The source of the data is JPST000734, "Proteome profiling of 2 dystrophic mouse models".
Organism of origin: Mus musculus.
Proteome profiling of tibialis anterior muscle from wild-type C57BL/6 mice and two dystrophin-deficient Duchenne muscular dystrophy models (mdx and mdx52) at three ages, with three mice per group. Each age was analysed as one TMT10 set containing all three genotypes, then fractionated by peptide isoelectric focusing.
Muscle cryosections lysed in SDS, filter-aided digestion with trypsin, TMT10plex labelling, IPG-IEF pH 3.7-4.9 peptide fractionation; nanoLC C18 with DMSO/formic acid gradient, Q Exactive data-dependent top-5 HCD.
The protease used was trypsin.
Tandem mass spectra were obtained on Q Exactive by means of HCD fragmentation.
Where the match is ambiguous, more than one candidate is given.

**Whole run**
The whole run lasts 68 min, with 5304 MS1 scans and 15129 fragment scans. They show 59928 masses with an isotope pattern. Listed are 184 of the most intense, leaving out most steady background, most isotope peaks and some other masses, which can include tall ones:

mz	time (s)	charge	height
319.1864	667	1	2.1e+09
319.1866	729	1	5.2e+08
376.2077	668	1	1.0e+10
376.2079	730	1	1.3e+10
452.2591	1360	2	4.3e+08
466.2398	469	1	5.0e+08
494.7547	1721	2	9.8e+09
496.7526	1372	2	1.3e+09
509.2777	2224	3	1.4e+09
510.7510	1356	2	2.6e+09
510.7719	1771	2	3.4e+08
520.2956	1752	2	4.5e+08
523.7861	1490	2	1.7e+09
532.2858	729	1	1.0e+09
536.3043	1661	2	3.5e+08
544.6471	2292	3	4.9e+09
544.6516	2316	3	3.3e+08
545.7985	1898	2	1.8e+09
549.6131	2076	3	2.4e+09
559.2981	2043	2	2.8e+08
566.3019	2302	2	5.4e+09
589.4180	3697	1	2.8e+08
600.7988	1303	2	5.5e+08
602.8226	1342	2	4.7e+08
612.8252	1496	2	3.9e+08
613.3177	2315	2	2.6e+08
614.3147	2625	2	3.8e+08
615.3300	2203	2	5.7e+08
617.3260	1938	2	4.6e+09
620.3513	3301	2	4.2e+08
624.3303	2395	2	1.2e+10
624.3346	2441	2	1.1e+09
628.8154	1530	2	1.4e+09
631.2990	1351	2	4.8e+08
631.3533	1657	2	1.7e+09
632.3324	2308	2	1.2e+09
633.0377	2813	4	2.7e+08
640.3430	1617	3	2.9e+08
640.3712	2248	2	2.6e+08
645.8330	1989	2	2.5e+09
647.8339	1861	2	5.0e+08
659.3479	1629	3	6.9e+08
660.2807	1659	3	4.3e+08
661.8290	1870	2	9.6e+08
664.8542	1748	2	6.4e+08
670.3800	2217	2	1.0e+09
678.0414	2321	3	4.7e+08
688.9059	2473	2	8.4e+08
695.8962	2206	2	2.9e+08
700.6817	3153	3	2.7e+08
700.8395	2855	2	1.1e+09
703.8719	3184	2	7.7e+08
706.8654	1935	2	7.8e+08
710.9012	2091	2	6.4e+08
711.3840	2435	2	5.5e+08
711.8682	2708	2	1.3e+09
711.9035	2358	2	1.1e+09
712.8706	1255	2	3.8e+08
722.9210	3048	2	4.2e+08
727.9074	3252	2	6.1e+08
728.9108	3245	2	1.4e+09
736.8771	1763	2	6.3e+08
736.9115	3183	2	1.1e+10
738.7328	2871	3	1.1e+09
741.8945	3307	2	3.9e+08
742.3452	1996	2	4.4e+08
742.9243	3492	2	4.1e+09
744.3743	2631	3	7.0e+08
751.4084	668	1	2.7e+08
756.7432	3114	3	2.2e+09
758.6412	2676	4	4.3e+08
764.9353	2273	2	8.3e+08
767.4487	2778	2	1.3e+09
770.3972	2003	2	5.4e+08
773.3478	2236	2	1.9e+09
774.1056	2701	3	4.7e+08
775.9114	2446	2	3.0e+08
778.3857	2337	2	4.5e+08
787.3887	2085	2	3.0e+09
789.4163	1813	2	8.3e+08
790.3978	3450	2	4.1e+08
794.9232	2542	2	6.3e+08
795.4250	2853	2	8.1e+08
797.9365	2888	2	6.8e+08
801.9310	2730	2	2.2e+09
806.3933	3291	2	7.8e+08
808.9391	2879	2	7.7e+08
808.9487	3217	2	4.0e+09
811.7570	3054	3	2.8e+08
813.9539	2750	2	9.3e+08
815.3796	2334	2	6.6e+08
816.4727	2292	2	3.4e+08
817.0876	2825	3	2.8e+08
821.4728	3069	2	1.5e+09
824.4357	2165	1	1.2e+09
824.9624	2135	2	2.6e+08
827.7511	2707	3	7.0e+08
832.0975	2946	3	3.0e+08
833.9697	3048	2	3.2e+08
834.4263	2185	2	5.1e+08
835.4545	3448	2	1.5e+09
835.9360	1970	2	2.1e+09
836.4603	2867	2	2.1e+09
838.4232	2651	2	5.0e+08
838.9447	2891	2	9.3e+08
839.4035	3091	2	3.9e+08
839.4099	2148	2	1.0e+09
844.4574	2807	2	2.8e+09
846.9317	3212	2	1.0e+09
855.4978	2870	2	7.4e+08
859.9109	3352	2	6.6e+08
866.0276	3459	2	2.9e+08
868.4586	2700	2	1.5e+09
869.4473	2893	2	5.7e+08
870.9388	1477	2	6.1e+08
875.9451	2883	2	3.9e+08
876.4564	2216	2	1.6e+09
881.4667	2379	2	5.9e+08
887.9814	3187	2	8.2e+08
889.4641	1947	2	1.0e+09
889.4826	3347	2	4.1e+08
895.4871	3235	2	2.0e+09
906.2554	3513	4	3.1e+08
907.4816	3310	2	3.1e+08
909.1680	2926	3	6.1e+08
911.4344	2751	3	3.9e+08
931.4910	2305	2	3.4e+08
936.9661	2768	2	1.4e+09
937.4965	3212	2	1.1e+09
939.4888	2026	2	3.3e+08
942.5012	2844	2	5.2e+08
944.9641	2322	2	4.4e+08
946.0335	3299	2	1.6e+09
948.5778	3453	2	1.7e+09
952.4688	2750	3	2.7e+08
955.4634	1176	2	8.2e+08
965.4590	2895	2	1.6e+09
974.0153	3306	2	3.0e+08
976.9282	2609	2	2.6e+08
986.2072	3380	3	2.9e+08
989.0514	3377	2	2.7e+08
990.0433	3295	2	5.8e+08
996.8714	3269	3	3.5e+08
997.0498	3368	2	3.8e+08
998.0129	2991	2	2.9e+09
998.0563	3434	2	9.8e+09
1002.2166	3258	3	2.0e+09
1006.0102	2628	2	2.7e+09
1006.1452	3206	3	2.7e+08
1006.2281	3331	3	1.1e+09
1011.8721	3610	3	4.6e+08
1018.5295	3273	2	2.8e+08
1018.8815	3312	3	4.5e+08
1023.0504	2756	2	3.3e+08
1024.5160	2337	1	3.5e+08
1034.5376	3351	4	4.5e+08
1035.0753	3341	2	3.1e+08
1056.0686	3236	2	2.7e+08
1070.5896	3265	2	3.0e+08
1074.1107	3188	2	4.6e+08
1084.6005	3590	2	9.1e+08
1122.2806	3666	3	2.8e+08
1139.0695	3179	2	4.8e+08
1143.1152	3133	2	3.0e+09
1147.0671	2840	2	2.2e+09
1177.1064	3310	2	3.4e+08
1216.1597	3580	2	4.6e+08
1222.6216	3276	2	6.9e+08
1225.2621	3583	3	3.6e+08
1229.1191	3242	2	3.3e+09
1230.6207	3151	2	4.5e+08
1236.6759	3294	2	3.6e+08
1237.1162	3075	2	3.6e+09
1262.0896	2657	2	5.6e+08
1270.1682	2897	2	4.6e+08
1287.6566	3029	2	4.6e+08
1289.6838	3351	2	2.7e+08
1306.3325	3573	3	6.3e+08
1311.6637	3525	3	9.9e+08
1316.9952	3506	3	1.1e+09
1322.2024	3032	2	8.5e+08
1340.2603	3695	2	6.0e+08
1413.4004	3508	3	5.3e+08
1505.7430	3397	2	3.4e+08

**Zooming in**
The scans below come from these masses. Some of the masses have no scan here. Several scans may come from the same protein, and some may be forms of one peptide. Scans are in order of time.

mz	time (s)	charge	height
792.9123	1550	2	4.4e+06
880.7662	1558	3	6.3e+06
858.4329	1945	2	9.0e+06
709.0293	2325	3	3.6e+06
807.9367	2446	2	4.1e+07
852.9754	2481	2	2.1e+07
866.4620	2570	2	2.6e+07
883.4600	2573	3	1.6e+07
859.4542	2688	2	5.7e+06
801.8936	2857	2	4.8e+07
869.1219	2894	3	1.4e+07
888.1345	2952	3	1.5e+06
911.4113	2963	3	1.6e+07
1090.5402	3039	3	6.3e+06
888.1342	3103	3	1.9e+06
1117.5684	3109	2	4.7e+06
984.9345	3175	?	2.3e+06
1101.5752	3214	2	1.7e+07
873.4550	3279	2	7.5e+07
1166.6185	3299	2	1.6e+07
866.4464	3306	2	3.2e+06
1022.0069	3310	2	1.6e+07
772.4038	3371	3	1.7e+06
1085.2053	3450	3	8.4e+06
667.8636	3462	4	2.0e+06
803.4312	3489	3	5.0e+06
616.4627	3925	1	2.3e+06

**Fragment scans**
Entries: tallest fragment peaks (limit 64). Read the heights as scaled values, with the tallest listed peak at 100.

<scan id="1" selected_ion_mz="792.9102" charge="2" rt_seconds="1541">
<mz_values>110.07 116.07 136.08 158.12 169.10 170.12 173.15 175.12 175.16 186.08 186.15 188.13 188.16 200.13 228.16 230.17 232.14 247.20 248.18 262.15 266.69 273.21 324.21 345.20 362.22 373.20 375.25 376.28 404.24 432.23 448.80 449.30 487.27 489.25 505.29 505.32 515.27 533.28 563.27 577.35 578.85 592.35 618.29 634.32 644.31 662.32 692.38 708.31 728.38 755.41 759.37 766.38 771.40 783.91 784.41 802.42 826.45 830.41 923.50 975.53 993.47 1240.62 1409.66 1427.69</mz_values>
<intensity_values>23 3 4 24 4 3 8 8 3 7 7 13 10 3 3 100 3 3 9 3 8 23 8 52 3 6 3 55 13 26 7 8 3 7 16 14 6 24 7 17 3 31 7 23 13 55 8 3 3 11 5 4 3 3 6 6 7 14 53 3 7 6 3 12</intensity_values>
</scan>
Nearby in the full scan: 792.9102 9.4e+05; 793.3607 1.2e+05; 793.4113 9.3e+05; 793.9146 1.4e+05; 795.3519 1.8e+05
Match: (+229.16)-DSTEPAYSEK(+229.16)
Estimated confidence: confident, 99%
Alternative assignments: none
Peaks accounted for: y1+ (376.28) | y2+ (505.32) | y3+ (592.35) | y4+ (755.41) | y5+ (826.45) | y6+ (923.50) | y9+ (1240.62) | b1+ (345.20) | b2+ (432.23) | b3+ (533.28) | b4+ (662.32) | b5+ (759.37) | b6+ (830.41) | b7+ (993.47) | b3-H2O+ (515.27) | b4-H2O+ (644.31) | a2+ (404.24) | a4+ (634.32) | a6+ (802.42) | precursor-H2O++ (783.91) | internal-PA (169.10) | Y immonium (136.08) | tag ion (230.17) | precursor-H2O++ isotope (784.41)

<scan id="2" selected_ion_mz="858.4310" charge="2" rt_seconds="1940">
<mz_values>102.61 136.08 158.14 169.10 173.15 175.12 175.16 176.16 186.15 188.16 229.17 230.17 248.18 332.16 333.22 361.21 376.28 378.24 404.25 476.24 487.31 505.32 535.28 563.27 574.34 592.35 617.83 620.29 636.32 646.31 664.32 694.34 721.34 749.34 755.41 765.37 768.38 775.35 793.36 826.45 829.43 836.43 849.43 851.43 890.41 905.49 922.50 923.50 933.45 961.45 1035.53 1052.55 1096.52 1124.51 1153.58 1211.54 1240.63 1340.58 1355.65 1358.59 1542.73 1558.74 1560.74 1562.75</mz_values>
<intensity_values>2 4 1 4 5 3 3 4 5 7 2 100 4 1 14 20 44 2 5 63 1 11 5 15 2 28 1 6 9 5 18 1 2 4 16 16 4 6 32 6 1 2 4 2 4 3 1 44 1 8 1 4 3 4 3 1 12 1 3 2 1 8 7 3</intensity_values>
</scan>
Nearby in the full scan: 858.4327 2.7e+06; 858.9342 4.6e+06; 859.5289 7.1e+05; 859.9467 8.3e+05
Against scan 1, this peptide measures about 131.04 Da heavier. Shared peaks include that scan's y1+, y2+, y3+, y4+, y5+, y6+ and y9+. Moved by the same mass: that scan's b1+ to 476.24 (b2+ here), b2+ to 563.27 (b3+ here), b3+ to 664.32 (b4+ here), b4+ to 793.36 (b5+ here), b5+ to 890.41 (b6+ here).
Match: (+229.16)-MDSTEPAYSEK(+229.16)
Estimated confidence: confident, 99%
Alternative assignments: none
Peaks accounted for: y1+ (376.28) | y2+ (505.32) | y3+ (592.35) | y4+ (755.41) | y5+ (826.45) | y6+ (923.50) | y7+ (1052.55) | y8+ (1153.58) | y9+ (1240.63) | y10+ (1355.65) | b1+ (361.21) | b2+ (476.24) | b3+ (563.27) | b4+ (664.32) | b5+ (793.36) | b6+ (890.41) | b7+ (961.45) | b8+ (1124.51) | b9+ (1211.54) | b10+ (1340.58) | y2-H2O+ (487.31) | y3-H2O+ (574.34) | y6-H2O+ (905.49) | b4-H2O+ (646.31) | b5-H2O+ (775.35) | a1+ (333.22) | a3+ (535.28) | a4+ (636.32) | a5+ (765.37) | a7+ (933.45) | a8+ (1096.52) | precursor-H2O++ (849.43) | internal-PA (169.10) | internal-PAY (332.16) | Y immonium (136.08) | tag ion (230.17)

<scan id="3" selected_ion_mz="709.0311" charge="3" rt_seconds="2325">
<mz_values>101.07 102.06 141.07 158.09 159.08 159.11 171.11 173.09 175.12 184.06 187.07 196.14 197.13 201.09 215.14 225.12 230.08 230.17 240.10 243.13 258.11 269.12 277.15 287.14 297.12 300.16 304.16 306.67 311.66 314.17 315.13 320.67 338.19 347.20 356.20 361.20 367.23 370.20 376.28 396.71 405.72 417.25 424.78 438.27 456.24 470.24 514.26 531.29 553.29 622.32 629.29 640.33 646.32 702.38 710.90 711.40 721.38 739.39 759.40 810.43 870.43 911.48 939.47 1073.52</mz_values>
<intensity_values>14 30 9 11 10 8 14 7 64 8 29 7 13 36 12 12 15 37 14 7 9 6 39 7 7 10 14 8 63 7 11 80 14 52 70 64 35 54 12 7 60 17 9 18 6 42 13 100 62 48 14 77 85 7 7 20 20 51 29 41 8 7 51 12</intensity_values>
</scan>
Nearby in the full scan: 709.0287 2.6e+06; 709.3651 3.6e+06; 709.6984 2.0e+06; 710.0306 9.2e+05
Match: (+229.16)-HADSVAELGEQIDNLQ(+0.98)R
Estimated confidence: confident, 99%
Alternative assignments: none
Peaks accounted for: y1+ (175.12) | y2+ (304.16) | y3+ (417.25) | y4+ (531.29) | y5+ (646.32) | y6+ (759.40) | y9+ (1073.52) | b1+ (367.23) | b2+ (438.27) | b3+ (553.29) | b3++ (277.15) | b4+ (640.33) | b4++ (320.67) | b5+ (739.39) | b5++ (370.20) | b6+ (810.43) | b6++ (405.72) | b7+ (939.47) | b7++ (470.24) | y1-NH3+ (158.09) | y2-NH3+ (287.14) | y4-NH3+ (514.26) | y5-NH3+ (629.29) | y7-NH3+ (870.43) | b4-H2O+ (622.32) | b4-H2O++ (311.66) | b5-H2O+ (721.38) | b5-H2O++ (361.20) | b6-H2O++ (396.71) | a5+ (711.40) | a7+ (911.48) | internal-AD-CO (159.08) | internal-VA (171.11) | internal-AE-CO (173.09) | internal-AD (187.07) | internal-AE (201.09) | internal-EL-CO (215.14) | internal-EL-H2O (225.12) | internal-DN (230.08) | internal-EQ-H2O (240.10) | internal-EL (243.13) | internal-EQ (258.11) | internal-GEQ-H2O (297.12) | internal-VAE (300.16) | internal-AEL (314.17) | internal-GEQ (315.13) | internal-IDNL (456.24) | Q immonium (101.07) | E immonium (102.06) | tag ion (230.17)

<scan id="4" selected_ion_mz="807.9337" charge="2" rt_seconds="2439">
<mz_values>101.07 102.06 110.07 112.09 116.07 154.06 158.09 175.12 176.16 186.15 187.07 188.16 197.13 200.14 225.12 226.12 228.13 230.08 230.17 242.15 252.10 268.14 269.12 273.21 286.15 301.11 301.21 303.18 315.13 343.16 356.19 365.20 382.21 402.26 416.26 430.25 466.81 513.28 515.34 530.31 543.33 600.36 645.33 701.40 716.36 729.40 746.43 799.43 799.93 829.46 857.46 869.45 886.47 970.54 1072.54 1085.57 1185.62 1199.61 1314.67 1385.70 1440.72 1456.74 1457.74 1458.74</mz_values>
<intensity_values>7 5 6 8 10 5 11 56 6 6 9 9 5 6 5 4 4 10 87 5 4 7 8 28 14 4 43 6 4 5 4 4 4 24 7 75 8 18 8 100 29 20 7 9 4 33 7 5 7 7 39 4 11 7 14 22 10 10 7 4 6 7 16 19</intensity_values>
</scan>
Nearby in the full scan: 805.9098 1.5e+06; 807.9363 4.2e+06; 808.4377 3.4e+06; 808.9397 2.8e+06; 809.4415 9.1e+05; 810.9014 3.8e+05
Match: (+229.16)-AELGEQIDNLQR
Estimated confidence: confident, 99%
Alternative assignments: none
Peaks accounted for: y1+ (175.12) | y2+ (303.18) | y3+ (416.26) | y4+ (530.31) | y5+ (645.33) | y7+ (886.47) | y9+ (1072.54) | y10+ (1185.62) | y11+ (1314.67) | b1+ (301.21) | b2+ (430.25) | b3+ (543.33) | b4+ (600.36) | b5+ (729.40) | b6+ (857.46) | b7+ (970.54) | b8+ (1085.57) | b9+ (1199.61) | y1-NH3+ (158.09) | y2-NH3+ (286.15) | y4-NH3+ (513.28) | y7-NH3+ (869.45) | a1+ (273.21) | a2+ (402.26) | a3+ (515.34) | a5+ (701.40) | a6+ (829.46) | precursor-NH3++ (799.43) | internal-GE (187.07) | internal-NL-CO (200.14) | internal-NL (228.13) | internal-DN (230.08) | internal-QI (242.15) | internal-GEQ (315.13) | internal-IDN (343.16) | internal-NLQ (356.19) | Q immonium (101.07) | E immonium (102.06) | R-NH3 immonium (112.09) | tag ion (230.17) | precursor-NH3++ isotope (799.93)

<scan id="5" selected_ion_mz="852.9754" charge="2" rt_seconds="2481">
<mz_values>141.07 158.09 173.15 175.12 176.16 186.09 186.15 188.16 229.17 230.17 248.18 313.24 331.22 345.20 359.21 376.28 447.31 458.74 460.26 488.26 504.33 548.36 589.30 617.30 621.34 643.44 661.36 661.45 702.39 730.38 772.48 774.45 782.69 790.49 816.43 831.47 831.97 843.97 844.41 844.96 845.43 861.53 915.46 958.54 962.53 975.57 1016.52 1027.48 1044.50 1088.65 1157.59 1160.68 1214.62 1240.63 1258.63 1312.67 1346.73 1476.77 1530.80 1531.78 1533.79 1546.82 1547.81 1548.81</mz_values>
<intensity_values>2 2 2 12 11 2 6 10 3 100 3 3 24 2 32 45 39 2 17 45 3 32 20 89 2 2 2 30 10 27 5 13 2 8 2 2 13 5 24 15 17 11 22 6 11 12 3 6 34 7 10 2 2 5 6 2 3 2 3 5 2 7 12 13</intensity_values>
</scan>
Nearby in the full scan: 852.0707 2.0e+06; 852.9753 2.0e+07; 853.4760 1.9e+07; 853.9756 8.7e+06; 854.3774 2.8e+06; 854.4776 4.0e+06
Match: (+229.16)-EEEINAELTAK(+229.16)
Estimated confidence: confident, 99%
Alternative assignments: none
Peaks accounted for: y1+ (376.28) | y2+ (447.31) | y3+ (548.36) | y4+ (661.45) | y5+ (790.49) | y6+ (861.53) | y7+ (975.57) | y8+ (1088.65) | y10+ (1346.73) | b1+ (359.21) | b2+ (488.26) | b3+ (617.30) | b4+ (730.38) | b6+ (915.46) | b7+ (1044.50) | b8+ (1157.59) | b9+ (1258.63) | y4-H2O+ (643.44) | y5-H2O+ (772.48) | y7-NH3+ (958.54) | b7-NH3+ (1027.48) | b9-H2O+ (1240.63) | a1+ (331.22) | a2+ (460.26) | a3+ (589.30) | a4+ (702.39) | a7+ (1016.52) | precursor-H2O++ (843.97) | internal-NA-CO (158.09) | internal-NA (186.09) | tag ion (230.17)

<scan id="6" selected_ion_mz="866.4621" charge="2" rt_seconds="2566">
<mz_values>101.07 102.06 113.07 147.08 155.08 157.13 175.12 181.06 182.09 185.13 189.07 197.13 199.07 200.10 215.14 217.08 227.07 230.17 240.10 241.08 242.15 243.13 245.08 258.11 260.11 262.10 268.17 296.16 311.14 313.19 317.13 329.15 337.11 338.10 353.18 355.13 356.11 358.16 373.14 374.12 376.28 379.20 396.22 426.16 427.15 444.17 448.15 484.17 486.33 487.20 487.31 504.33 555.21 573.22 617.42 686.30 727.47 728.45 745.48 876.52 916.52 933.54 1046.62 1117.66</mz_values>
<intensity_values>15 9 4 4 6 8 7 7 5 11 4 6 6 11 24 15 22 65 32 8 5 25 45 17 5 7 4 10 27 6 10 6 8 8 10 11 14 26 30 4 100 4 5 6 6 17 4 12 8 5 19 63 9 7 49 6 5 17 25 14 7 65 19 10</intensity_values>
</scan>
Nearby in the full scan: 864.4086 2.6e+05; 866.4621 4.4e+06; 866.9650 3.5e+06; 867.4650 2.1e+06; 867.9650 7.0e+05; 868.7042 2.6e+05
Match: IEDEQALGMQLQK(+229.16)
Estimated confidence: confident, 99%
Alternative assignments: none
Peaks accounted for: y1+ (376.28) | y2+ (504.33) | y3+ (617.42) | y4+ (745.48) | y5+ (876.52) | y6+ (933.54) | y7+ (1046.62) | y8+ (1117.66) | b2+ (243.13) | b3+ (358.16) | b4+ (487.20) | b6+ (686.30) | y2-H2O+ (486.33) | y2-NH3+ (487.31) | y4-H2O+ (727.47) | y4-NH3+ (728.45) | y6-NH3+ (916.52) | a2+ (215.14) | internal-AL-CO (157.13) | internal-AL (185.13) | internal-GM (189.07) | internal-QA (200.10) | internal-ED-CO (217.08) | internal-ED-H2O (227.07) | internal-EQ-H2O (240.10) | internal-QL (242.15) | internal-ED (245.08) | internal-EQ (258.11) | internal-MQ (260.11) | internal-EQA-H2O (311.14) | internal-QAL (313.19) | internal-GMQ (317.13) | internal-EQA (329.15) | internal-DEQ-H2O (355.13) | internal-EDE-H2O (356.11) | internal-DEQ (373.14) | internal-EDE (374.12) | internal-DEQA (444.17) | Q immonium (101.07) | E immonium (102.06) | tag ion (230.17)

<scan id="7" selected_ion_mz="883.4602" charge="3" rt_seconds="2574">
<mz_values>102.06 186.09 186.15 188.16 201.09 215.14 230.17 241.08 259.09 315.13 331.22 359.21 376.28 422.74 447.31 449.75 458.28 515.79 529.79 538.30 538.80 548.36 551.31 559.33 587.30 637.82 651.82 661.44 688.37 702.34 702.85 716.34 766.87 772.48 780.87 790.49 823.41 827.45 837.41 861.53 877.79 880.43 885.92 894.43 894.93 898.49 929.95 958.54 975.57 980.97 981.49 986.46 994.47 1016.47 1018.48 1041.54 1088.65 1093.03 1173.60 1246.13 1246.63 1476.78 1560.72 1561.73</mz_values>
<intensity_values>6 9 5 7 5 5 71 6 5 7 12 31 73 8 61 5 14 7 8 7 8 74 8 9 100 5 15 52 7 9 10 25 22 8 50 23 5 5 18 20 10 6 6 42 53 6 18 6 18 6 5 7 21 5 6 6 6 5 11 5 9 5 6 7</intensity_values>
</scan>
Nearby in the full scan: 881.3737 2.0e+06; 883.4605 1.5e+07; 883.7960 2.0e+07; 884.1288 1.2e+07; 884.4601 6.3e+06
Compared with scan 5, the neutral mass is about 943.42 Da heavier. Recurring here: that scan's y1+, y2+, y3+, y4+, y5+, y6+, y7+ and y8+. Shifted by that mass: scan 5's b3+ to 1560.72 (b11+ here).
Match: (+229.16)-ELTERAEDEEEINAELTAK(+229.16)
Estimated confidence: confident, 99%
Alternative assignments: none
Peaks accounted for: y1+ (376.28) | y2+ (447.31) | y3+ (548.36) | y4+ (661.44) | y5+ (790.49) | y6+ (861.53) | y7+ (975.57) | y8+ (1088.65) | b1+ (359.21) | b7++ (529.79) | b8+ (1173.60) | b8++ (587.30) | b9++ (651.82) | b10++ (716.34) | b11+ (1560.72) | b11++ (780.87) | b12++ (837.41) | b13++ (894.43) | b14++ (929.95) | b15++ (994.47) | y5-H2O+ (772.48) | y7-NH3+ (958.54) | b7-NH3+ (1041.54) | b13-NH3++ (885.92) | b17-NH3++ (1093.03) | a1+ (331.22) | precursor-NH3+++ (877.79) | internal-NA (186.09) | internal-AE (201.09) | internal-LT (215.14) | internal-EE-H2O (241.08) | internal-EE (259.09) | internal-NAE (315.13) | E immonium (102.06) | tag ion (230.17) | b13++ isotope (894.93) | b11+ isotope (1561.73)

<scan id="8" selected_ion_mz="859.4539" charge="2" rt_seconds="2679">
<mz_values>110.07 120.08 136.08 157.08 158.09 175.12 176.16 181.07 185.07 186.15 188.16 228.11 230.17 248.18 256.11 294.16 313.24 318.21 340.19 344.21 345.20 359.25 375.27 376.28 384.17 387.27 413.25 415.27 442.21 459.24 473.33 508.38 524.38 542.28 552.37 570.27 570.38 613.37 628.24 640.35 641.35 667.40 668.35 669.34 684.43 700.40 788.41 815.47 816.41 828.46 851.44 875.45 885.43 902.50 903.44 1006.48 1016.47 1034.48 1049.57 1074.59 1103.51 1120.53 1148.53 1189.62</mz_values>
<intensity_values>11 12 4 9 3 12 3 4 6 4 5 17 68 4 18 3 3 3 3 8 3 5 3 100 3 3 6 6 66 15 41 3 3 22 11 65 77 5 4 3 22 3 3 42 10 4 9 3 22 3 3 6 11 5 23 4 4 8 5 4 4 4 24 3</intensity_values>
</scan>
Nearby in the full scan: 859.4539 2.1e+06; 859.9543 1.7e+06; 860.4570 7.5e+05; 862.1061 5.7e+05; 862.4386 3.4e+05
Match: (+229.16)-DD(-18.01)QVFSMNPPK(+229.16)
Estimated confidence: fairly confident, 85%
Alternative assignments: none
Peaks accounted for: y1+ (376.28) | y2+ (473.33) | y3+ (570.38) | y4+ (684.43) | y5+ (815.47) | y6+ (902.50) | y7+ (1049.57) | b1+ (345.20) | b2+ (442.21) | b3+ (570.27) | b4+ (669.34) | b5+ (816.41) | b6+ (903.44) | b7+ (1034.48) | b8+ (1148.53) | y1-NH3+ (359.25) | y3-H2O+ (552.37) | y4-NH3+ (667.40) | b6-H2O+ (885.43) | b7-H2O+ (1016.47) | a3+ (542.28) | a4+ (641.35) | a5+ (788.41) | a6+ (875.45) | a7+ (1006.48) | a8+ (1120.53) | F immonium (120.08) | tag ion (230.17)

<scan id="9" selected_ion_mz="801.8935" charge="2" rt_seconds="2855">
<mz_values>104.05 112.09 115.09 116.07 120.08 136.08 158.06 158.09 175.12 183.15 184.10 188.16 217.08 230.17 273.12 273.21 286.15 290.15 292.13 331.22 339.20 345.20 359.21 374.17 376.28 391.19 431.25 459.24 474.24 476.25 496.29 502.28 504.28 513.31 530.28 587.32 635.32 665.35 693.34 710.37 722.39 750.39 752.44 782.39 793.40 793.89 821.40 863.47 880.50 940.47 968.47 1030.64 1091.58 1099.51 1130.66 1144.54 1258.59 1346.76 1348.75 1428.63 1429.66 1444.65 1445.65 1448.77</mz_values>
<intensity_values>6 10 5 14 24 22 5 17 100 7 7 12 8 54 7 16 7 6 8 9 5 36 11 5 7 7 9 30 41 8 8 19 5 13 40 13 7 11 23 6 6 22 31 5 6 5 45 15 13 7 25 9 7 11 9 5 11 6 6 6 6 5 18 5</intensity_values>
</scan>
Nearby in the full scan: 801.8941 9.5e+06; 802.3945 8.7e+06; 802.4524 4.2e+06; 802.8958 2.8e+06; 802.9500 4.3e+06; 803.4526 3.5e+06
Match: (+229.16)-DNAYQFMLTDR
Estimated confidence: confident, 99%
Alternative assignments: none
Peaks accounted for: y1+ (175.12) | y2+ (290.15) | y3+ (391.19) | y4+ (504.28) | y5+ (635.32) | y6+ (782.39) | y9+ (1144.54) | y10+ (1258.59) | b1+ (345.20) | b2+ (459.24) | b3+ (530.28) | b4+ (693.34) | b5+ (821.40) | b6+ (968.47) | b7+ (1099.51) | y1-NH3+ (158.09) | y2-NH3+ (273.12) | y3-NH3+ (374.17) | a2+ (431.25) | a3+ (502.28) | a4+ (665.35) | a6+ (940.47) | internal-TD (217.08) | internal-YQ (292.13) | M immonium (104.05) | R-NH3 immonium (112.09) | F immonium (120.08) | Y immonium (136.08) | tag ion (230.17)

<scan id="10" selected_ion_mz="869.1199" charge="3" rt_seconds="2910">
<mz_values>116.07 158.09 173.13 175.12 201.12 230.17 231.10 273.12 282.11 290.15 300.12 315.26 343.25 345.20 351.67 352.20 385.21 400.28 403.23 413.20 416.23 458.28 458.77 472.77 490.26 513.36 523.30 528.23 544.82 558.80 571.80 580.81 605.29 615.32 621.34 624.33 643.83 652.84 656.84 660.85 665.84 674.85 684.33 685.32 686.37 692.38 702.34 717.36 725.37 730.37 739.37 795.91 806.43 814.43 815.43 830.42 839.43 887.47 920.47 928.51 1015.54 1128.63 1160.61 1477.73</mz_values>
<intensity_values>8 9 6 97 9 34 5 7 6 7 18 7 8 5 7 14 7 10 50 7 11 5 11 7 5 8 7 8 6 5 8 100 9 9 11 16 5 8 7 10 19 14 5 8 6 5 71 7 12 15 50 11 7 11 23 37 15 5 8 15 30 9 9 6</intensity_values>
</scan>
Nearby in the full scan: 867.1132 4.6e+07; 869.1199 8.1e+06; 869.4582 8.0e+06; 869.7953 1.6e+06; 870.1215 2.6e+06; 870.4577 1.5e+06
Match: (+229.16)-SRTEQLTDSTEISLLPSDIDR
Estimated confidence: confident, 99%
Alternative assignments: none
Peaks accounted for: y1+ (175.12) | y2+ (290.15) | y3+ (403.23) | y5+ (605.29) | y6+ (702.34) | y6++ (351.67) | y7+ (815.43) | y8+ (928.51) | y9+ (1015.54) | y10+ (1128.63) | b4++ (352.20) | b5++ (416.23) | b6++ (472.77) | b7++ (523.30) | b8+ (1160.61) | b8++ (580.81) | b9++ (624.33) | b10++ (674.85) | b11+ (1477.73) | b11++ (739.37) | b12++ (795.91) | b13++ (839.43) | y1-NH3+ (158.09) | y2-NH3+ (273.12) | y6-H2O+ (684.33) | y6-NH3+ (685.32) | b4-NH3+ (686.37) | b5-NH3+ (814.43) | b8-H2O++ (571.80) | b9-H2O++ (615.32) | b10-H2O++ (665.84) | b11-H2O++ (730.37) | b13-H2O++ (830.42) | internal-IS-CO (173.13) | internal-IS (201.12) | internal-TE (231.10) | internal-PSD-H2O (282.11) | internal-PSD (300.12) | internal-LPSD (413.20) | internal-PSDID (528.23) | tag ion (230.17)

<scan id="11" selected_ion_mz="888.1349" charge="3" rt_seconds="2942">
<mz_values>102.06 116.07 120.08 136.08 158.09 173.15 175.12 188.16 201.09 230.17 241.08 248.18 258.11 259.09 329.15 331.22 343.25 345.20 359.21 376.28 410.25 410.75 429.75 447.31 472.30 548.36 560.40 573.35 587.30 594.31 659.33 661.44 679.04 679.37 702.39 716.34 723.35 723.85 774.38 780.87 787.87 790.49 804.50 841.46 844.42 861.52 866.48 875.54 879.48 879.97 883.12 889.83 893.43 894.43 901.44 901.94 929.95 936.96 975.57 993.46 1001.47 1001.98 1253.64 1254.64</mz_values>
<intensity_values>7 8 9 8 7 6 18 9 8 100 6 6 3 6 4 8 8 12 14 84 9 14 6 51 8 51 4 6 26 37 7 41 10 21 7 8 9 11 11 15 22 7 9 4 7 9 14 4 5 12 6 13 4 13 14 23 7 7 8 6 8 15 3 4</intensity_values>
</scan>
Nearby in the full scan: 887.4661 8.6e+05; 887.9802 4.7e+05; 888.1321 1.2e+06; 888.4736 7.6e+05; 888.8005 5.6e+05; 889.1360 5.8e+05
Match: (+229.16)-ELTERAE(+14.02)DEEEINAELTAK(+229.16)
Estimated confidence: doubtful, 25%
Alternative assignments: (+229.16)-ELTERAEDEEE(+14.02)INAELTAK(+229.16) (doubtful, 20%); (+229.16)-ELTERAEDE(+14.02)EEINAELTAK(+229.16) (doubtful, 20%); (+229.16)-ELTERAEDEE(+14.02)EINAELTAK(+229.16) (doubtful, 20%)
The site of the modification is ambiguous.
Peaks accounted for (first sequence): y1+ (376.28) | y2+ (447.31) | y3+ (548.36) | y4+ (661.44) | y5+ (790.49) | y6+ (861.52) | y7+ (975.57) | b1+ (359.21) | b2+ (472.30) | b3+ (573.35) | b4+ (702.39) | b5++ (429.75) | b8++ (594.31) | b10++ (723.35) | b11++ (787.87) | b12++ (844.42) | b13++ (901.44) | b14++ (936.96) | b15++ (1001.47) | b5-NH3+ (841.46) | a1+ (331.22) | internal-AE (201.09) | internal-E(+14.02)D-H2O (241.08) | internal-E(+14.02)D (259.09) | E immonium (102.06) | tag ion (230.17) | b10++ isotope (723.85) | b13++ isotope (901.94) | b15++ isotope (1001.98)

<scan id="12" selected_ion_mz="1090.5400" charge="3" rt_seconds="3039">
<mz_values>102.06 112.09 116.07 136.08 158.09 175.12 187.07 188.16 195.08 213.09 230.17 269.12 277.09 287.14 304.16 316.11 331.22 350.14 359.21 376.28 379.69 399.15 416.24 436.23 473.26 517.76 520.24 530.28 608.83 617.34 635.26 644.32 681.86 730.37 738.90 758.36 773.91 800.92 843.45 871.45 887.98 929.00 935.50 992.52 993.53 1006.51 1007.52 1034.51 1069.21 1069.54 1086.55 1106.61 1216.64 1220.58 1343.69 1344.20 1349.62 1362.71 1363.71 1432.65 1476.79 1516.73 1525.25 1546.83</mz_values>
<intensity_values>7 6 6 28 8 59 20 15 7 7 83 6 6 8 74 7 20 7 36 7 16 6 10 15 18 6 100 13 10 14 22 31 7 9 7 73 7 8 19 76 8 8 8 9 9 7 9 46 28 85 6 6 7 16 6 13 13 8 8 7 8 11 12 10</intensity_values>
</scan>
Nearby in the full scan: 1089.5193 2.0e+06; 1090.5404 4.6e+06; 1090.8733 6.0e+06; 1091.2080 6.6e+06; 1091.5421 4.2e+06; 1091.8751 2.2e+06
Match: (+229.16)-EGGGNNLYGEEM(+15.99)VQALEQLK(+229.16)DSEER
Estimated confidence: confident, 99%
Alternative assignments: none
Peaks accounted for: y1+ (175.12) | y2+ (304.16) | y4+ (520.24) | y5+ (635.26) | y6+ (992.52) | y8++ (617.34) | y9+ (1362.71) | y9++ (681.86) | y11+ (1546.83) | y11++ (773.91) | b1+ (359.21) | b2+ (416.24) | b3+ (473.26) | b4+ (530.28) | b5+ (644.32) | b6+ (758.36) | b7+ (871.45) | b8+ (1034.51) | b10+ (1220.58) | b11+ (1349.62) | y1-NH3+ (158.09) | y2-NH3+ (287.14) | y8-NH3+ (1216.64) | y8-NH3++ (608.83) | b12-CH4SO+ (1432.65) | a1+ (331.22) | a6+ (730.37) | a7+ (843.45) | a8+ (1006.51) | precursor-CH4SO+++ (1069.21) | internal-GE (187.07) | internal-EM(+15.99) (277.09) | internal-GEE (316.11) | internal-YGE (350.14) | E immonium (102.06) | R-NH3 immonium (112.09) | Y immonium (136.08) | tag ion (230.17) | y6+ isotope (993.53) | precursor-CH4SO+++ isotope (1069.54) | y9+ isotope (1363.71)

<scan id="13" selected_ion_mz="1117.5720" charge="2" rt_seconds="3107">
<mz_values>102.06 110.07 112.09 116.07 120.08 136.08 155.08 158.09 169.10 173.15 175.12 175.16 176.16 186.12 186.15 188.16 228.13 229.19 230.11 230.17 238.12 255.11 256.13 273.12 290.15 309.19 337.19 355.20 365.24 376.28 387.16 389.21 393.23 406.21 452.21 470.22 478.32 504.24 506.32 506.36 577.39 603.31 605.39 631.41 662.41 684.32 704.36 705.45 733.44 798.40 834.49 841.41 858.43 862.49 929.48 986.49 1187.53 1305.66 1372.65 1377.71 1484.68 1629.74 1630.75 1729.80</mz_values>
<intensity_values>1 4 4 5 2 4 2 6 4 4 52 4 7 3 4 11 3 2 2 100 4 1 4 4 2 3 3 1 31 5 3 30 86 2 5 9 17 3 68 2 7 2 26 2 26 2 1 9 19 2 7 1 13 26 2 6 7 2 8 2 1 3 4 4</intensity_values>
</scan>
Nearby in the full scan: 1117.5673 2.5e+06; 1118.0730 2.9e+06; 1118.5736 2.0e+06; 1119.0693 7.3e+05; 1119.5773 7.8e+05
Match: (+229.16)-YLVGAEPAW(+31.99)GAPGTVDVDR
Estimated confidence: fairly confident, 90%
Alternative assignments: none
Peaks accounted for: y1+ (175.12) | y2+ (290.15) | y3+ (389.21) | y4+ (504.24) | y5+ (603.31) | y6+ (704.36) | y8+ (858.43) | y10+ (986.49) | y13+ (1372.65) | y16+ (1629.74) | b1+ (393.23) | b2+ (506.32) | b3+ (605.39) | b4+ (662.41) | b5+ (733.44) | b6+ (862.49) | b10+ (1305.66) | y1-NH3+ (158.09) | y2-NH3+ (273.12) | y8-NH3+ (841.41) | y11-NH3+ (1187.53) | y14-NH3+ (1484.68) | a1+ (365.24) | a2+ (478.32) | a3+ (577.39) | a5+ (705.45) | a6+ (834.49) | internal-PG (155.08) | internal-PA (169.10) | internal-VGA (228.13) | internal-PGT-H2O (238.12) | internal-PGT (256.13) | internal-PGTV (355.20) | internal-PAW(+31.99) (387.16) | internal-PGTVD (470.22) | E immonium (102.06) | R-NH3 immonium (112.09) | Y immonium (136.08) | tag ion (230.17) | y16+ isotope (1630.75)

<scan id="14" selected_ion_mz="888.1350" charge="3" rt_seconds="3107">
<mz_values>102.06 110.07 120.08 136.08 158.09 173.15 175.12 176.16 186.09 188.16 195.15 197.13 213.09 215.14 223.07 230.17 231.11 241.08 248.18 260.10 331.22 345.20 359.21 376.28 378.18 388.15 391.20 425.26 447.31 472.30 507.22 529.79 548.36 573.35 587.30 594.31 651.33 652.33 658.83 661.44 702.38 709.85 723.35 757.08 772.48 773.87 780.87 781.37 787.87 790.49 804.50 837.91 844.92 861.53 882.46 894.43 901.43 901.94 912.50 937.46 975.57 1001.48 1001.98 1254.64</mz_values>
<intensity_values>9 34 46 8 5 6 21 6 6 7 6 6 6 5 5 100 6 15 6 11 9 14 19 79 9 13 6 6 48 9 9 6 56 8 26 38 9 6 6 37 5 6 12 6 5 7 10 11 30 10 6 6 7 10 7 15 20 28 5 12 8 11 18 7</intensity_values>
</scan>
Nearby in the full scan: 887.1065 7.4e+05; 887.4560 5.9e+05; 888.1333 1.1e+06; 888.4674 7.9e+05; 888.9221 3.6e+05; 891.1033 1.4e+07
Match: no confident match

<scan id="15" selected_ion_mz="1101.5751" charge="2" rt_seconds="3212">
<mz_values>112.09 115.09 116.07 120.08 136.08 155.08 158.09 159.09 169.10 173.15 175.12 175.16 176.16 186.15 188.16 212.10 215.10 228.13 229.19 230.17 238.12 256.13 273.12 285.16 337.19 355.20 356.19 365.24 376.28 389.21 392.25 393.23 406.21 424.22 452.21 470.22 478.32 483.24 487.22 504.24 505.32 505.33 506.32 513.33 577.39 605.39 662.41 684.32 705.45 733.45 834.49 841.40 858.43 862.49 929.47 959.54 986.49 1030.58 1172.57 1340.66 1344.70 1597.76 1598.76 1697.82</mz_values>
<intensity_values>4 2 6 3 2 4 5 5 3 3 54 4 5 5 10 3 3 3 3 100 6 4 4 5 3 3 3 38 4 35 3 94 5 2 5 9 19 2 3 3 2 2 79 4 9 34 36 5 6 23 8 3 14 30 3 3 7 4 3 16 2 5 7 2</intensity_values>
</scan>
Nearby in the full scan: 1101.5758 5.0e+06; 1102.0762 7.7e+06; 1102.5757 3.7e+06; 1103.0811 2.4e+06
Relative to scan 13, this peptide measures about 31.99 Da lighter. Recurring here: that scan's b4+, b5+, b6+, y1+, y3+, y4+, y8+ and y10+. Shifted by that mass: scan 13's y13+ to 1340.66, y16+ to 1597.76.
Match: (+229.16)-YLVGAEPAWGAPGTVDVDR
Estimated confidence: confident, 99%
Alternative assignments: none
Peaks accounted for: y1+ (175.12) | y3+ (389.21) | y4+ (504.24) | y8+ (858.43) | y9+ (929.47) | y10+ (986.49) | y11+ (1172.57) | y13+ (1340.66) | y16+ (1597.76) | b1+ (393.23) | b2+ (506.32) | b3+ (605.39) | b4+ (662.41) | b5+ (733.45) | b6+ (862.49) | b7+ (959.54) | b8+ (1030.58) | y1-NH3+ (158.09) | y2-NH3+ (273.12) | y4-NH3+ (487.22) | y8-NH3+ (841.40) | a1+ (365.24) | a2+ (478.32) | a3+ (577.39) | a5+ (705.45) | a6+ (834.49) | internal-PG (155.08) | internal-PA (169.10) | internal-VD (215.10) | internal-VGA (228.13) | internal-PGT-H2O (238.12) | internal-PGT (256.13) | internal-PGTV (355.20) | internal-PGTVD (470.22) | internal-PAWGA (483.24) | R-NH3 immonium (112.09) | Y immonium (136.08) | W immonium (159.09) | tag ion (230.17) | y16+ isotope (1598.76)

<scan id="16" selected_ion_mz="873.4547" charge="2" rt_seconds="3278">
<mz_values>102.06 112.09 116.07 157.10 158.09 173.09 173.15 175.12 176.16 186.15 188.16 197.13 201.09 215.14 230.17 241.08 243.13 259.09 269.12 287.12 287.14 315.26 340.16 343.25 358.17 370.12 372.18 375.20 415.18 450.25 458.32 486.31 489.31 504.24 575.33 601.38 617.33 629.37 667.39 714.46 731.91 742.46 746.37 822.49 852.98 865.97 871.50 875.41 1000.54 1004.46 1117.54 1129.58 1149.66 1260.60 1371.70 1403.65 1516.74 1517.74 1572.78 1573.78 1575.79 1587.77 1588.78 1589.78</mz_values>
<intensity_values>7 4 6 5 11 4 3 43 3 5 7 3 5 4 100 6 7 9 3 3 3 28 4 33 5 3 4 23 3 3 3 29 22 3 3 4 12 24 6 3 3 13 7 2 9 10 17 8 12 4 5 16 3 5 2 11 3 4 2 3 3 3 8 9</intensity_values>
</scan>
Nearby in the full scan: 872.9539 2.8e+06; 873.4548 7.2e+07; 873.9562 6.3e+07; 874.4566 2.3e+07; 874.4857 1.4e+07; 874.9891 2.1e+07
Match: (+229.16)-IE(+14.02)E(+14.02)LEEEIEAER
Estimated confidence: tentative, 45%
Alternative assignments: (+229.16)-IE(+14.02)E(+14.02)LEEELEAER (tentative, 45%)
The I/L forms fit the peaks equally well.
Peaks accounted for (first sequence): y1+ (175.12) | y3+ (375.20) | y4+ (504.24) | y5+ (617.33) | y6+ (746.37) | y7+ (875.41) | y8+ (1004.46) | y9+ (1117.54) | y10+ (1260.60) | y11+ (1403.65) | b1+ (343.25) | b2+ (486.31) | b3+ (629.37) | b4+ (742.46) | b5+ (871.50) | b6+ (1000.54) | b7+ (1129.58) | b9+ (1371.70) | y1-NH3+ (158.09) | y2-NH3+ (287.14) | y3-NH3+ (358.17) | a1+ (315.26) | a2+ (458.32) | a3+ (601.38) | a4+ (714.46) | internal-EA-CO (173.09) | internal-EA (201.09) | internal-LE-CO (215.14) | internal-EE-H2O (241.08) | internal-LE (243.13) | internal-EE (259.09) | internal-E(+14.02)E(+14.02) (287.12) | internal-LEE (372.18) | E immonium (102.06) | R-NH3 immonium (112.09) | tag ion (230.17)

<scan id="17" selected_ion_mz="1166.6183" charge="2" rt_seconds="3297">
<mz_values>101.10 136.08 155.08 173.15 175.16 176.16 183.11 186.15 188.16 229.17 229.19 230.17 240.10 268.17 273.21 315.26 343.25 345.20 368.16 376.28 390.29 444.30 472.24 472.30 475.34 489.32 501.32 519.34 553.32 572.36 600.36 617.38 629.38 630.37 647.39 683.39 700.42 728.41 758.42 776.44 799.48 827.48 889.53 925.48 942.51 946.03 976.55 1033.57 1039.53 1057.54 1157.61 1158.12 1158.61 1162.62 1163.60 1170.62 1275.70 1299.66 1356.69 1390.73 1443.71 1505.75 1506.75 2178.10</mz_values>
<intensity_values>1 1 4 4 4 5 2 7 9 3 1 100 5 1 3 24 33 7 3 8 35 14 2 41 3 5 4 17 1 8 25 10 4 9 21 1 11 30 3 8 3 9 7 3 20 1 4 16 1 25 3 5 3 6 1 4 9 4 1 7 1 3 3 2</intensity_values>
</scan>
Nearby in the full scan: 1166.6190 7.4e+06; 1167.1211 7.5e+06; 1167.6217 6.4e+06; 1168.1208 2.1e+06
Match: (+229.16)-LEQQVDDLEGSLEQE(+14.02)K(+229.16)
Estimated confidence: fairly confident, 90%
Alternative assignments: none
Peaks accounted for: y1+ (376.28) | y2+ (519.34) | y3+ (647.39) | y4+ (776.44) | y5+ (889.53) | y6+ (976.55) | y7+ (1033.57) | y8+ (1162.62) | y9+ (1275.70) | y10+ (1390.73) | y11+ (1505.75) | b1+ (343.25) | b2+ (472.30) | b3+ (600.36) | b4+ (728.41) | b5+ (827.48) | b6+ (942.51) | b7+ (1057.54) | b8+ (1170.62) | b9+ (1299.66) | b10+ (1356.69) | b11+ (1443.71) | y2-H2O+ (501.32) | y3-H2O+ (629.38) | y3-NH3+ (630.37) | y4-H2O+ (758.42) | b6-NH3+ (925.48) | b7-H2O+ (1039.53) | a1+ (315.26) | a2+ (444.30) | a3+ (572.36) | a4+ (700.42) | a5+ (799.48) | precursor-H2O++ (1157.61) | tag ion (230.17) | precursor-H2O++ isotope (1158.12) | y11+ isotope (1506.75)

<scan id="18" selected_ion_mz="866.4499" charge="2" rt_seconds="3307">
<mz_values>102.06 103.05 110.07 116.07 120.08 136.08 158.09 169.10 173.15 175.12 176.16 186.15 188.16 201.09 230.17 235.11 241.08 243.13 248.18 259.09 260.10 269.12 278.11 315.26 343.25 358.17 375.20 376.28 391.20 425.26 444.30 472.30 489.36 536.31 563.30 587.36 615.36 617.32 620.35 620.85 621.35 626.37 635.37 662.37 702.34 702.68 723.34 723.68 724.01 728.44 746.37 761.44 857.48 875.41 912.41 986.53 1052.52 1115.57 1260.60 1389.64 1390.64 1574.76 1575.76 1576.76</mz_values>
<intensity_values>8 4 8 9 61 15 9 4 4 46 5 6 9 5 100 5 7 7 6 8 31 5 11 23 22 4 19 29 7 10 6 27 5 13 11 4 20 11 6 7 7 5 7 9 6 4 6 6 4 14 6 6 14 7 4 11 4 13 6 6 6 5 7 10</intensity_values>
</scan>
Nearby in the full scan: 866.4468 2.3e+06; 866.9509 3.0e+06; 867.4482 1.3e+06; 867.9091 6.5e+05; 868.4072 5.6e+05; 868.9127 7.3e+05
Match: (+229.16)-IEE(+14.02)LEEEIEAER
Estimated confidence: tentative, 45%
Alternative assignments: (+229.16)-IEE(+14.02)LEEELEAER (tentative, 45%)
The I/L forms fit the peaks equally well.
Peaks accounted for (first sequence): y1+ (175.12) | y3+ (375.20) | y5+ (617.32) | y6+ (746.37) | y7+ (875.41) | y10+ (1260.60) | y11+ (1389.64) | b1+ (343.25) | b2+ (472.30) | b3+ (615.36) | b4+ (728.44) | b5+ (857.48) | b6+ (986.53) | b7+ (1115.57) | y1-NH3+ (158.09) | y3-NH3+ (358.17) | a1+ (315.26) | a2+ (444.30) | a3+ (587.36) | E immonium (102.06) | tag ion (230.17) | y11+ isotope (1390.64)

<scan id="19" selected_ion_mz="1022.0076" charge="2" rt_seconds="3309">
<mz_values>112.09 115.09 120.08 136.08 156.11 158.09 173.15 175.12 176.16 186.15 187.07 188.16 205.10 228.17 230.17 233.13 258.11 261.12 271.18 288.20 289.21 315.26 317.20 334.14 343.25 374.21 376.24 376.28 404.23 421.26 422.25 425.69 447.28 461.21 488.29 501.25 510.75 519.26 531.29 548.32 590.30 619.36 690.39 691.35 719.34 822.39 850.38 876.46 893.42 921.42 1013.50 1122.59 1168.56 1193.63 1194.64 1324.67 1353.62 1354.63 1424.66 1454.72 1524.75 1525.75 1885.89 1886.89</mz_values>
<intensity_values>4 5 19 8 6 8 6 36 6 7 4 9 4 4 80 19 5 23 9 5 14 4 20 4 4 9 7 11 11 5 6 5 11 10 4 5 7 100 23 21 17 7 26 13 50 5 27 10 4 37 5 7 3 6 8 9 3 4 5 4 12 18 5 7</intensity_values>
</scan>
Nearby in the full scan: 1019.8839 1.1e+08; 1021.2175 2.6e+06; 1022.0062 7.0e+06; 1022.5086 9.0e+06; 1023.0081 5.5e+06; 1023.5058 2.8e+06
Match: (+229.16)-SSDAEMAVFGEAAPYLR
Estimated confidence: confident, 99%
Alternative assignments: none
Peaks accounted for: y1+ (175.12) | y2+ (288.20) | y4+ (548.32) | y5+ (619.36) | y6+ (690.39) | y8+ (876.46) | y10+ (1122.59) | y11+ (1193.63) | y12+ (1324.67) | y14+ (1524.75) | b1+ (317.20) | b2+ (404.23) | b3+ (519.26) | b4+ (590.30) | b5+ (719.34) | b6+ (850.38) | b7+ (921.42) | b11+ (1353.62) | b12+ (1424.66) | y1-NH3+ (158.09) | y2-NH3+ (271.18) | y4-NH3+ (531.29) | b3-H2O+ (501.25) | a1+ (289.21) | a2+ (376.24) | a5+ (691.35) | a6+ (822.39) | a7+ (893.42) | internal-DA (187.07) | internal-FG (205.10) | internal-PY-CO (233.13) | internal-GEA (258.11) | internal-PY (261.12) | internal-FGE (334.14) | internal-PYL (374.21) | R-NH3 immonium (112.09) | F immonium (120.08) | Y immonium (136.08) | tag ion (230.17) | y11+ isotope (1194.64) | b11+ isotope (1354.63) | y14+ isotope (1525.75)

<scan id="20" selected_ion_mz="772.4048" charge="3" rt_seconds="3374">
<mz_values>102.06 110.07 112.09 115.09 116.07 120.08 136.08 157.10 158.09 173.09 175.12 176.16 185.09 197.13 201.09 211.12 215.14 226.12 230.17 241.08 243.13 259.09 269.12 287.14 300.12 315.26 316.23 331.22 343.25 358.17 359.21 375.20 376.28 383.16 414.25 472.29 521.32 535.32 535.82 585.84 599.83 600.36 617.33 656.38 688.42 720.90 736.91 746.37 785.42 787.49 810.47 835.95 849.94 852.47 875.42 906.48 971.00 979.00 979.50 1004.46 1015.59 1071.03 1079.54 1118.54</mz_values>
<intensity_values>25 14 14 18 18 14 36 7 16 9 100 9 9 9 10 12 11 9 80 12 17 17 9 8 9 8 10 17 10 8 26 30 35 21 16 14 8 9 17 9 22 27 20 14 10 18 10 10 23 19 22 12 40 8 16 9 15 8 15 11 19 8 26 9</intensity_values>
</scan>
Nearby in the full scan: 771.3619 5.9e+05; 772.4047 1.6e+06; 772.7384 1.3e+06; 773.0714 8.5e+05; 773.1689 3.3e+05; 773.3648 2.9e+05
Match: (+229.16)-ELQARIEELEEEIEAER
Estimated confidence: tentative, 50%
Alternative assignments: (+229.16)-ELQARIEELEEELEAER (tentative, 50%)
The I/L forms fit the peaks equally well.
Peaks accounted for (first sequence): y1+ (175.12) | y3+ (375.20) | y5+ (617.33) | y6+ (746.37) | y7+ (875.42) | y8+ (1004.46) | y16++ (979.00) | b1+ (359.21) | b2+ (472.29) | b3+ (600.36) | b5++ (414.25) | b7++ (535.32) | b8++ (599.83) | b9++ (656.38) | b10++ (720.90) | b11++ (785.42) | b12++ (849.94) | b13++ (906.48) | b14++ (971.00) | y1-NH3+ (158.09) | y2-NH3+ (287.14) | y3-NH3+ (358.17) | b5-NH3+ (810.47) | a1+ (331.22) | internal-EA-CO (173.09) | internal-EA (201.09) | internal-IE-CO (215.14) | internal-EE-H2O (241.08) | internal-IE (243.13) | internal-EE (259.09) | E immonium (102.06) | R-NH3 immonium (112.09) | tag ion (230.17) | y16++ isotope (979.50)

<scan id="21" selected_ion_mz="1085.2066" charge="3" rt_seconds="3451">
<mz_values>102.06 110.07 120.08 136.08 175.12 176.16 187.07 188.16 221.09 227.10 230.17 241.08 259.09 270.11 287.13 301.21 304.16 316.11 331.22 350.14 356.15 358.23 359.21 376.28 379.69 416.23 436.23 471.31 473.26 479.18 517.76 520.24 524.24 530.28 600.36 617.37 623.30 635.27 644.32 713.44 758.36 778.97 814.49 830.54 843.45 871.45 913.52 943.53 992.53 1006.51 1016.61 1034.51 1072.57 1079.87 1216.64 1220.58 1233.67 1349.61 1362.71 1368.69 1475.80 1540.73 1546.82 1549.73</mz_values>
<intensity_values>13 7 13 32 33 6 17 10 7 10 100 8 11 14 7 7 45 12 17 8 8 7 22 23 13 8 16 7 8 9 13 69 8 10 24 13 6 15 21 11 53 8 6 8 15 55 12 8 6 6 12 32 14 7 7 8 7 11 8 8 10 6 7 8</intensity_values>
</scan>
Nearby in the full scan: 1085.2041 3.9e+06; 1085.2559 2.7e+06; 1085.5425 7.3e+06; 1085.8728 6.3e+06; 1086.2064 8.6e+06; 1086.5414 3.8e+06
Against scan 12, the neutral mass is about 16.00 Da lighter. Recurring here: that scan's b11+, y1+, y2+, y4+, y5+, y6+, y9+ and y11+.
Match: (+229.16)-EGGGNNLYGEEMVQALEQLK(+229.16)DSEER
Estimated confidence: confident, 99%
Alternative assignments: none
Peaks accounted for: y1+ (175.12) | y2+ (304.16) | y4+ (520.24) | y5+ (635.27) | y6+ (992.53) | y8+ (1233.67) | y9+ (1362.71) | y10+ (1475.80) | y11+ (1546.82) | b1+ (359.21) | b2+ (416.23) | b3+ (473.26) | b4+ (530.28) | b5+ (644.32) | b6+ (758.36) | b7+ (871.45) | b8+ (1034.51) | b10+ (1220.58) | b11+ (1349.61) | y2-NH3+ (287.13) | y8-NH3+ (1216.64) | a1+ (331.22) | a7+ (843.45) | a8+ (1006.51) | internal-GE (187.07) | internal-YG (221.09) | internal-EE-H2O (241.08) | internal-EE (259.09) | internal-GEE (316.11) | internal-YGE (350.14) | internal-YGEE (479.18) | E immonium (102.06) | Y immonium (136.08) | tag ion (230.17)

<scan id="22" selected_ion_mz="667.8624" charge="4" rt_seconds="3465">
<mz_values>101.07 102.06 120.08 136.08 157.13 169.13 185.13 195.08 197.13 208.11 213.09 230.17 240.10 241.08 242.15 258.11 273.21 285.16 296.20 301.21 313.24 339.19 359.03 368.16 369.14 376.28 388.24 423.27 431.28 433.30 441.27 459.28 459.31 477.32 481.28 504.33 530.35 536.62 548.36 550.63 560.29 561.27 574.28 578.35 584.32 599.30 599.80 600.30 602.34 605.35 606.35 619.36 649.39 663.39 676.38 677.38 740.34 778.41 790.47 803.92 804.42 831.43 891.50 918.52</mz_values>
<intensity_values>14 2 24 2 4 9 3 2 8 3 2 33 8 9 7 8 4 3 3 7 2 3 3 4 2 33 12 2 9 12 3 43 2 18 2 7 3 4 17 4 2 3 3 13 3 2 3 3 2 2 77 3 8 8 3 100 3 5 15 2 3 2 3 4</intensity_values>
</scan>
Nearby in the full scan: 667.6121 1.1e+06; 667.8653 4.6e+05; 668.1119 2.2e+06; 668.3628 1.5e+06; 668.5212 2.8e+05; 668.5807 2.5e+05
Match: none found

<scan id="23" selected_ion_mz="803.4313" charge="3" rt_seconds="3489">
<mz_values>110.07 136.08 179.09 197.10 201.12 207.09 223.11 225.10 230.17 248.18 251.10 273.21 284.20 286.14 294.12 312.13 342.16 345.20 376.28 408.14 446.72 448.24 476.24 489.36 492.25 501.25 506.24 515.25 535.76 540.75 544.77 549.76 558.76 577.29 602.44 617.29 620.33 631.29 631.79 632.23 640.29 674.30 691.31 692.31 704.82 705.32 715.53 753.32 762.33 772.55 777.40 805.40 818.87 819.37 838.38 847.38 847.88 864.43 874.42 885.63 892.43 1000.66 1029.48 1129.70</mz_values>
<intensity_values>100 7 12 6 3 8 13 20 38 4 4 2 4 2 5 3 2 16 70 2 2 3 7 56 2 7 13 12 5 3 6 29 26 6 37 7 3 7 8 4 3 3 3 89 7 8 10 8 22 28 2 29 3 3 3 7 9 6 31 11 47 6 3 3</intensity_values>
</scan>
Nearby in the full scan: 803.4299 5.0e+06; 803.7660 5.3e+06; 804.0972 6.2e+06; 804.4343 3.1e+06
Match: (+229.16)-DMTDISHSYEDLGLLLK(+229.16)
Estimated confidence: confident, 99%
Alternative assignments: none
Peaks accounted for: y1+ (376.28) | y2+ (489.36) | y3+ (602.44) | y4+ (715.53) | y5+ (772.55) | y6+ (885.63) | y7+ (1000.66) | y8+ (1129.70) | b1+ (345.20) | b2+ (476.24) | b3+ (577.29) | b4+ (692.31) | b5+ (805.40) | b6+ (892.43) | b7+ (1029.48) | b7++ (515.25) | b8++ (558.76) | b9++ (640.29) | b10++ (704.82) | b11++ (762.33) | b12++ (818.87) | b13++ (847.38) | b4-H2O+ (674.30) | b6-H2O+ (874.42) | b7-H2O++ (506.24) | b8-H2O++ (549.76) | b9-H2O++ (631.29) | b11-H2O++ (753.32) | b13-H2O++ (838.38) | a2+ (448.24) | a5+ (777.40) | a6+ (864.43) | internal-SH-CO (197.10) | internal-IS (201.12) | internal-SH-H2O (207.09) | internal-SY-CO (223.11) | internal-SH (225.10) | internal-SY (251.10) | internal-LGL (284.20) | internal-DLG (286.14) | internal-SHS-H2O (294.12) | internal-SHS (312.13) | internal-YED (408.14) | H immonium (110.07) | Y immonium (136.08) | tag ion (230.17) | b9-H2O++ isotope (631.79) | b10++ isotope (705.32) | b12++ isotope (819.37) | b13++ isotope (847.88)

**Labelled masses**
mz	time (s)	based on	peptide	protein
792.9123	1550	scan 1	(+229.16)-DSTEPAYSEK(+229.16)	Eef1a2
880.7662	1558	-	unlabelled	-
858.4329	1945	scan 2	(+229.16)-MDSTEPAYSEK(+229.16)	Eef1a2
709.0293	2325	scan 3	(+229.16)-HADSVAELGEQIDNLQ(+0.98)R	Myh4 (or a close relative)
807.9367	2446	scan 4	(+229.16)-AELGEQIDNLQR	Myh4 (or a close relative)
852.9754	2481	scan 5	(+229.16)-EEEINAELTAK(+229.16)	Myh4 (or a close relative)
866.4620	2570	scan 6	IEDEQALGMQLQK(+229.16)	Myh4 (or a close relative)
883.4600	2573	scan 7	(+229.16)-ELTERAEDEEEINAELTAK(+229.16)	Myh4
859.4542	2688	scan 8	(+229.16)-DD(-18.01)QVFSMNPPK(+229.16)	Myh4
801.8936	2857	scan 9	(+229.16)-DNAYQFMLTDR	Myh4 (or a close relative)
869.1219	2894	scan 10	(+229.16)-SRTEQLTDSTEISLLPSDIDR	Gpd2
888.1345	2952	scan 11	(+229.16)-ELTERAE(+14.02)DEEEINAELTAK(+229.16) (site uncertain)	Myh4
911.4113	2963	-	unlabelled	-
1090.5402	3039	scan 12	(+229.16)-EGGGNNLYGEEM(+15.99)VQALEQLK(+229.16)DSEER	Gss
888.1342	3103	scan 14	unlabelled	-
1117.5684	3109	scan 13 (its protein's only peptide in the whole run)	(+229.16)-YLVGAEPAW(+31.99)GAPGTVDVDR	Pmpca (rests on one peptide)
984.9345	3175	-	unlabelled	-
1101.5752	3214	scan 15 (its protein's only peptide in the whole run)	(+229.16)-YLVGAEPAWGAPGTVDVDR	Pmpca (rests on one peptide)
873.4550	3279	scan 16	(+229.16)-IE(+14.02)E(+14.02)LEEEIEAER (I or L uncertain)	Myh4 (or a close relative)
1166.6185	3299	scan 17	(+229.16)-LEQQVDDLEGSLEQE(+14.02)K(+229.16)	Myh4 (or a close relative)
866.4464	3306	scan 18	(+229.16)-IEE(+14.02)LEEEIEAER (I or L uncertain)	Myh4 (or a close relative)
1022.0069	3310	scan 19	(+229.16)-SSDAEMAVFGEAAPYLR	Myh4 (or a close relative)
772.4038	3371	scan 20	(+229.16)-ELQARIEELEEEIEAER (I or L uncertain)	Myh4 (or a close relative)
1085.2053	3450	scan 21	(+229.16)-EGGGNNLYGEEMVQALEQLK(+229.16)DSEER	Gss
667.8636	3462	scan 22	unlabelled	-
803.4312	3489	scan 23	(+229.16)-DMTDISHSYEDLGLLLK(+229.16)	Dst
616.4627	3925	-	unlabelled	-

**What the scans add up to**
- Scans 1 and 2: 2 peptides of Elongation factor 1-alpha 2 (Eef1a2, P62631). These scans cover residues 155-165 of its 463 residues.
- Scans 3, 4, 5, 6, 7, 8, 9, 11, 16, 17, 18, 19 and 20: 11 peptides of Myosin-4 (Myh4, Q5SX39). These scans cover residues 2-18, 74-84, 160-170, 925-943, 1031-1046, 1098-1110, 1114-1130 and 1200-1216 of its 1939 residues. 9 of the peptides could also come from a close relative.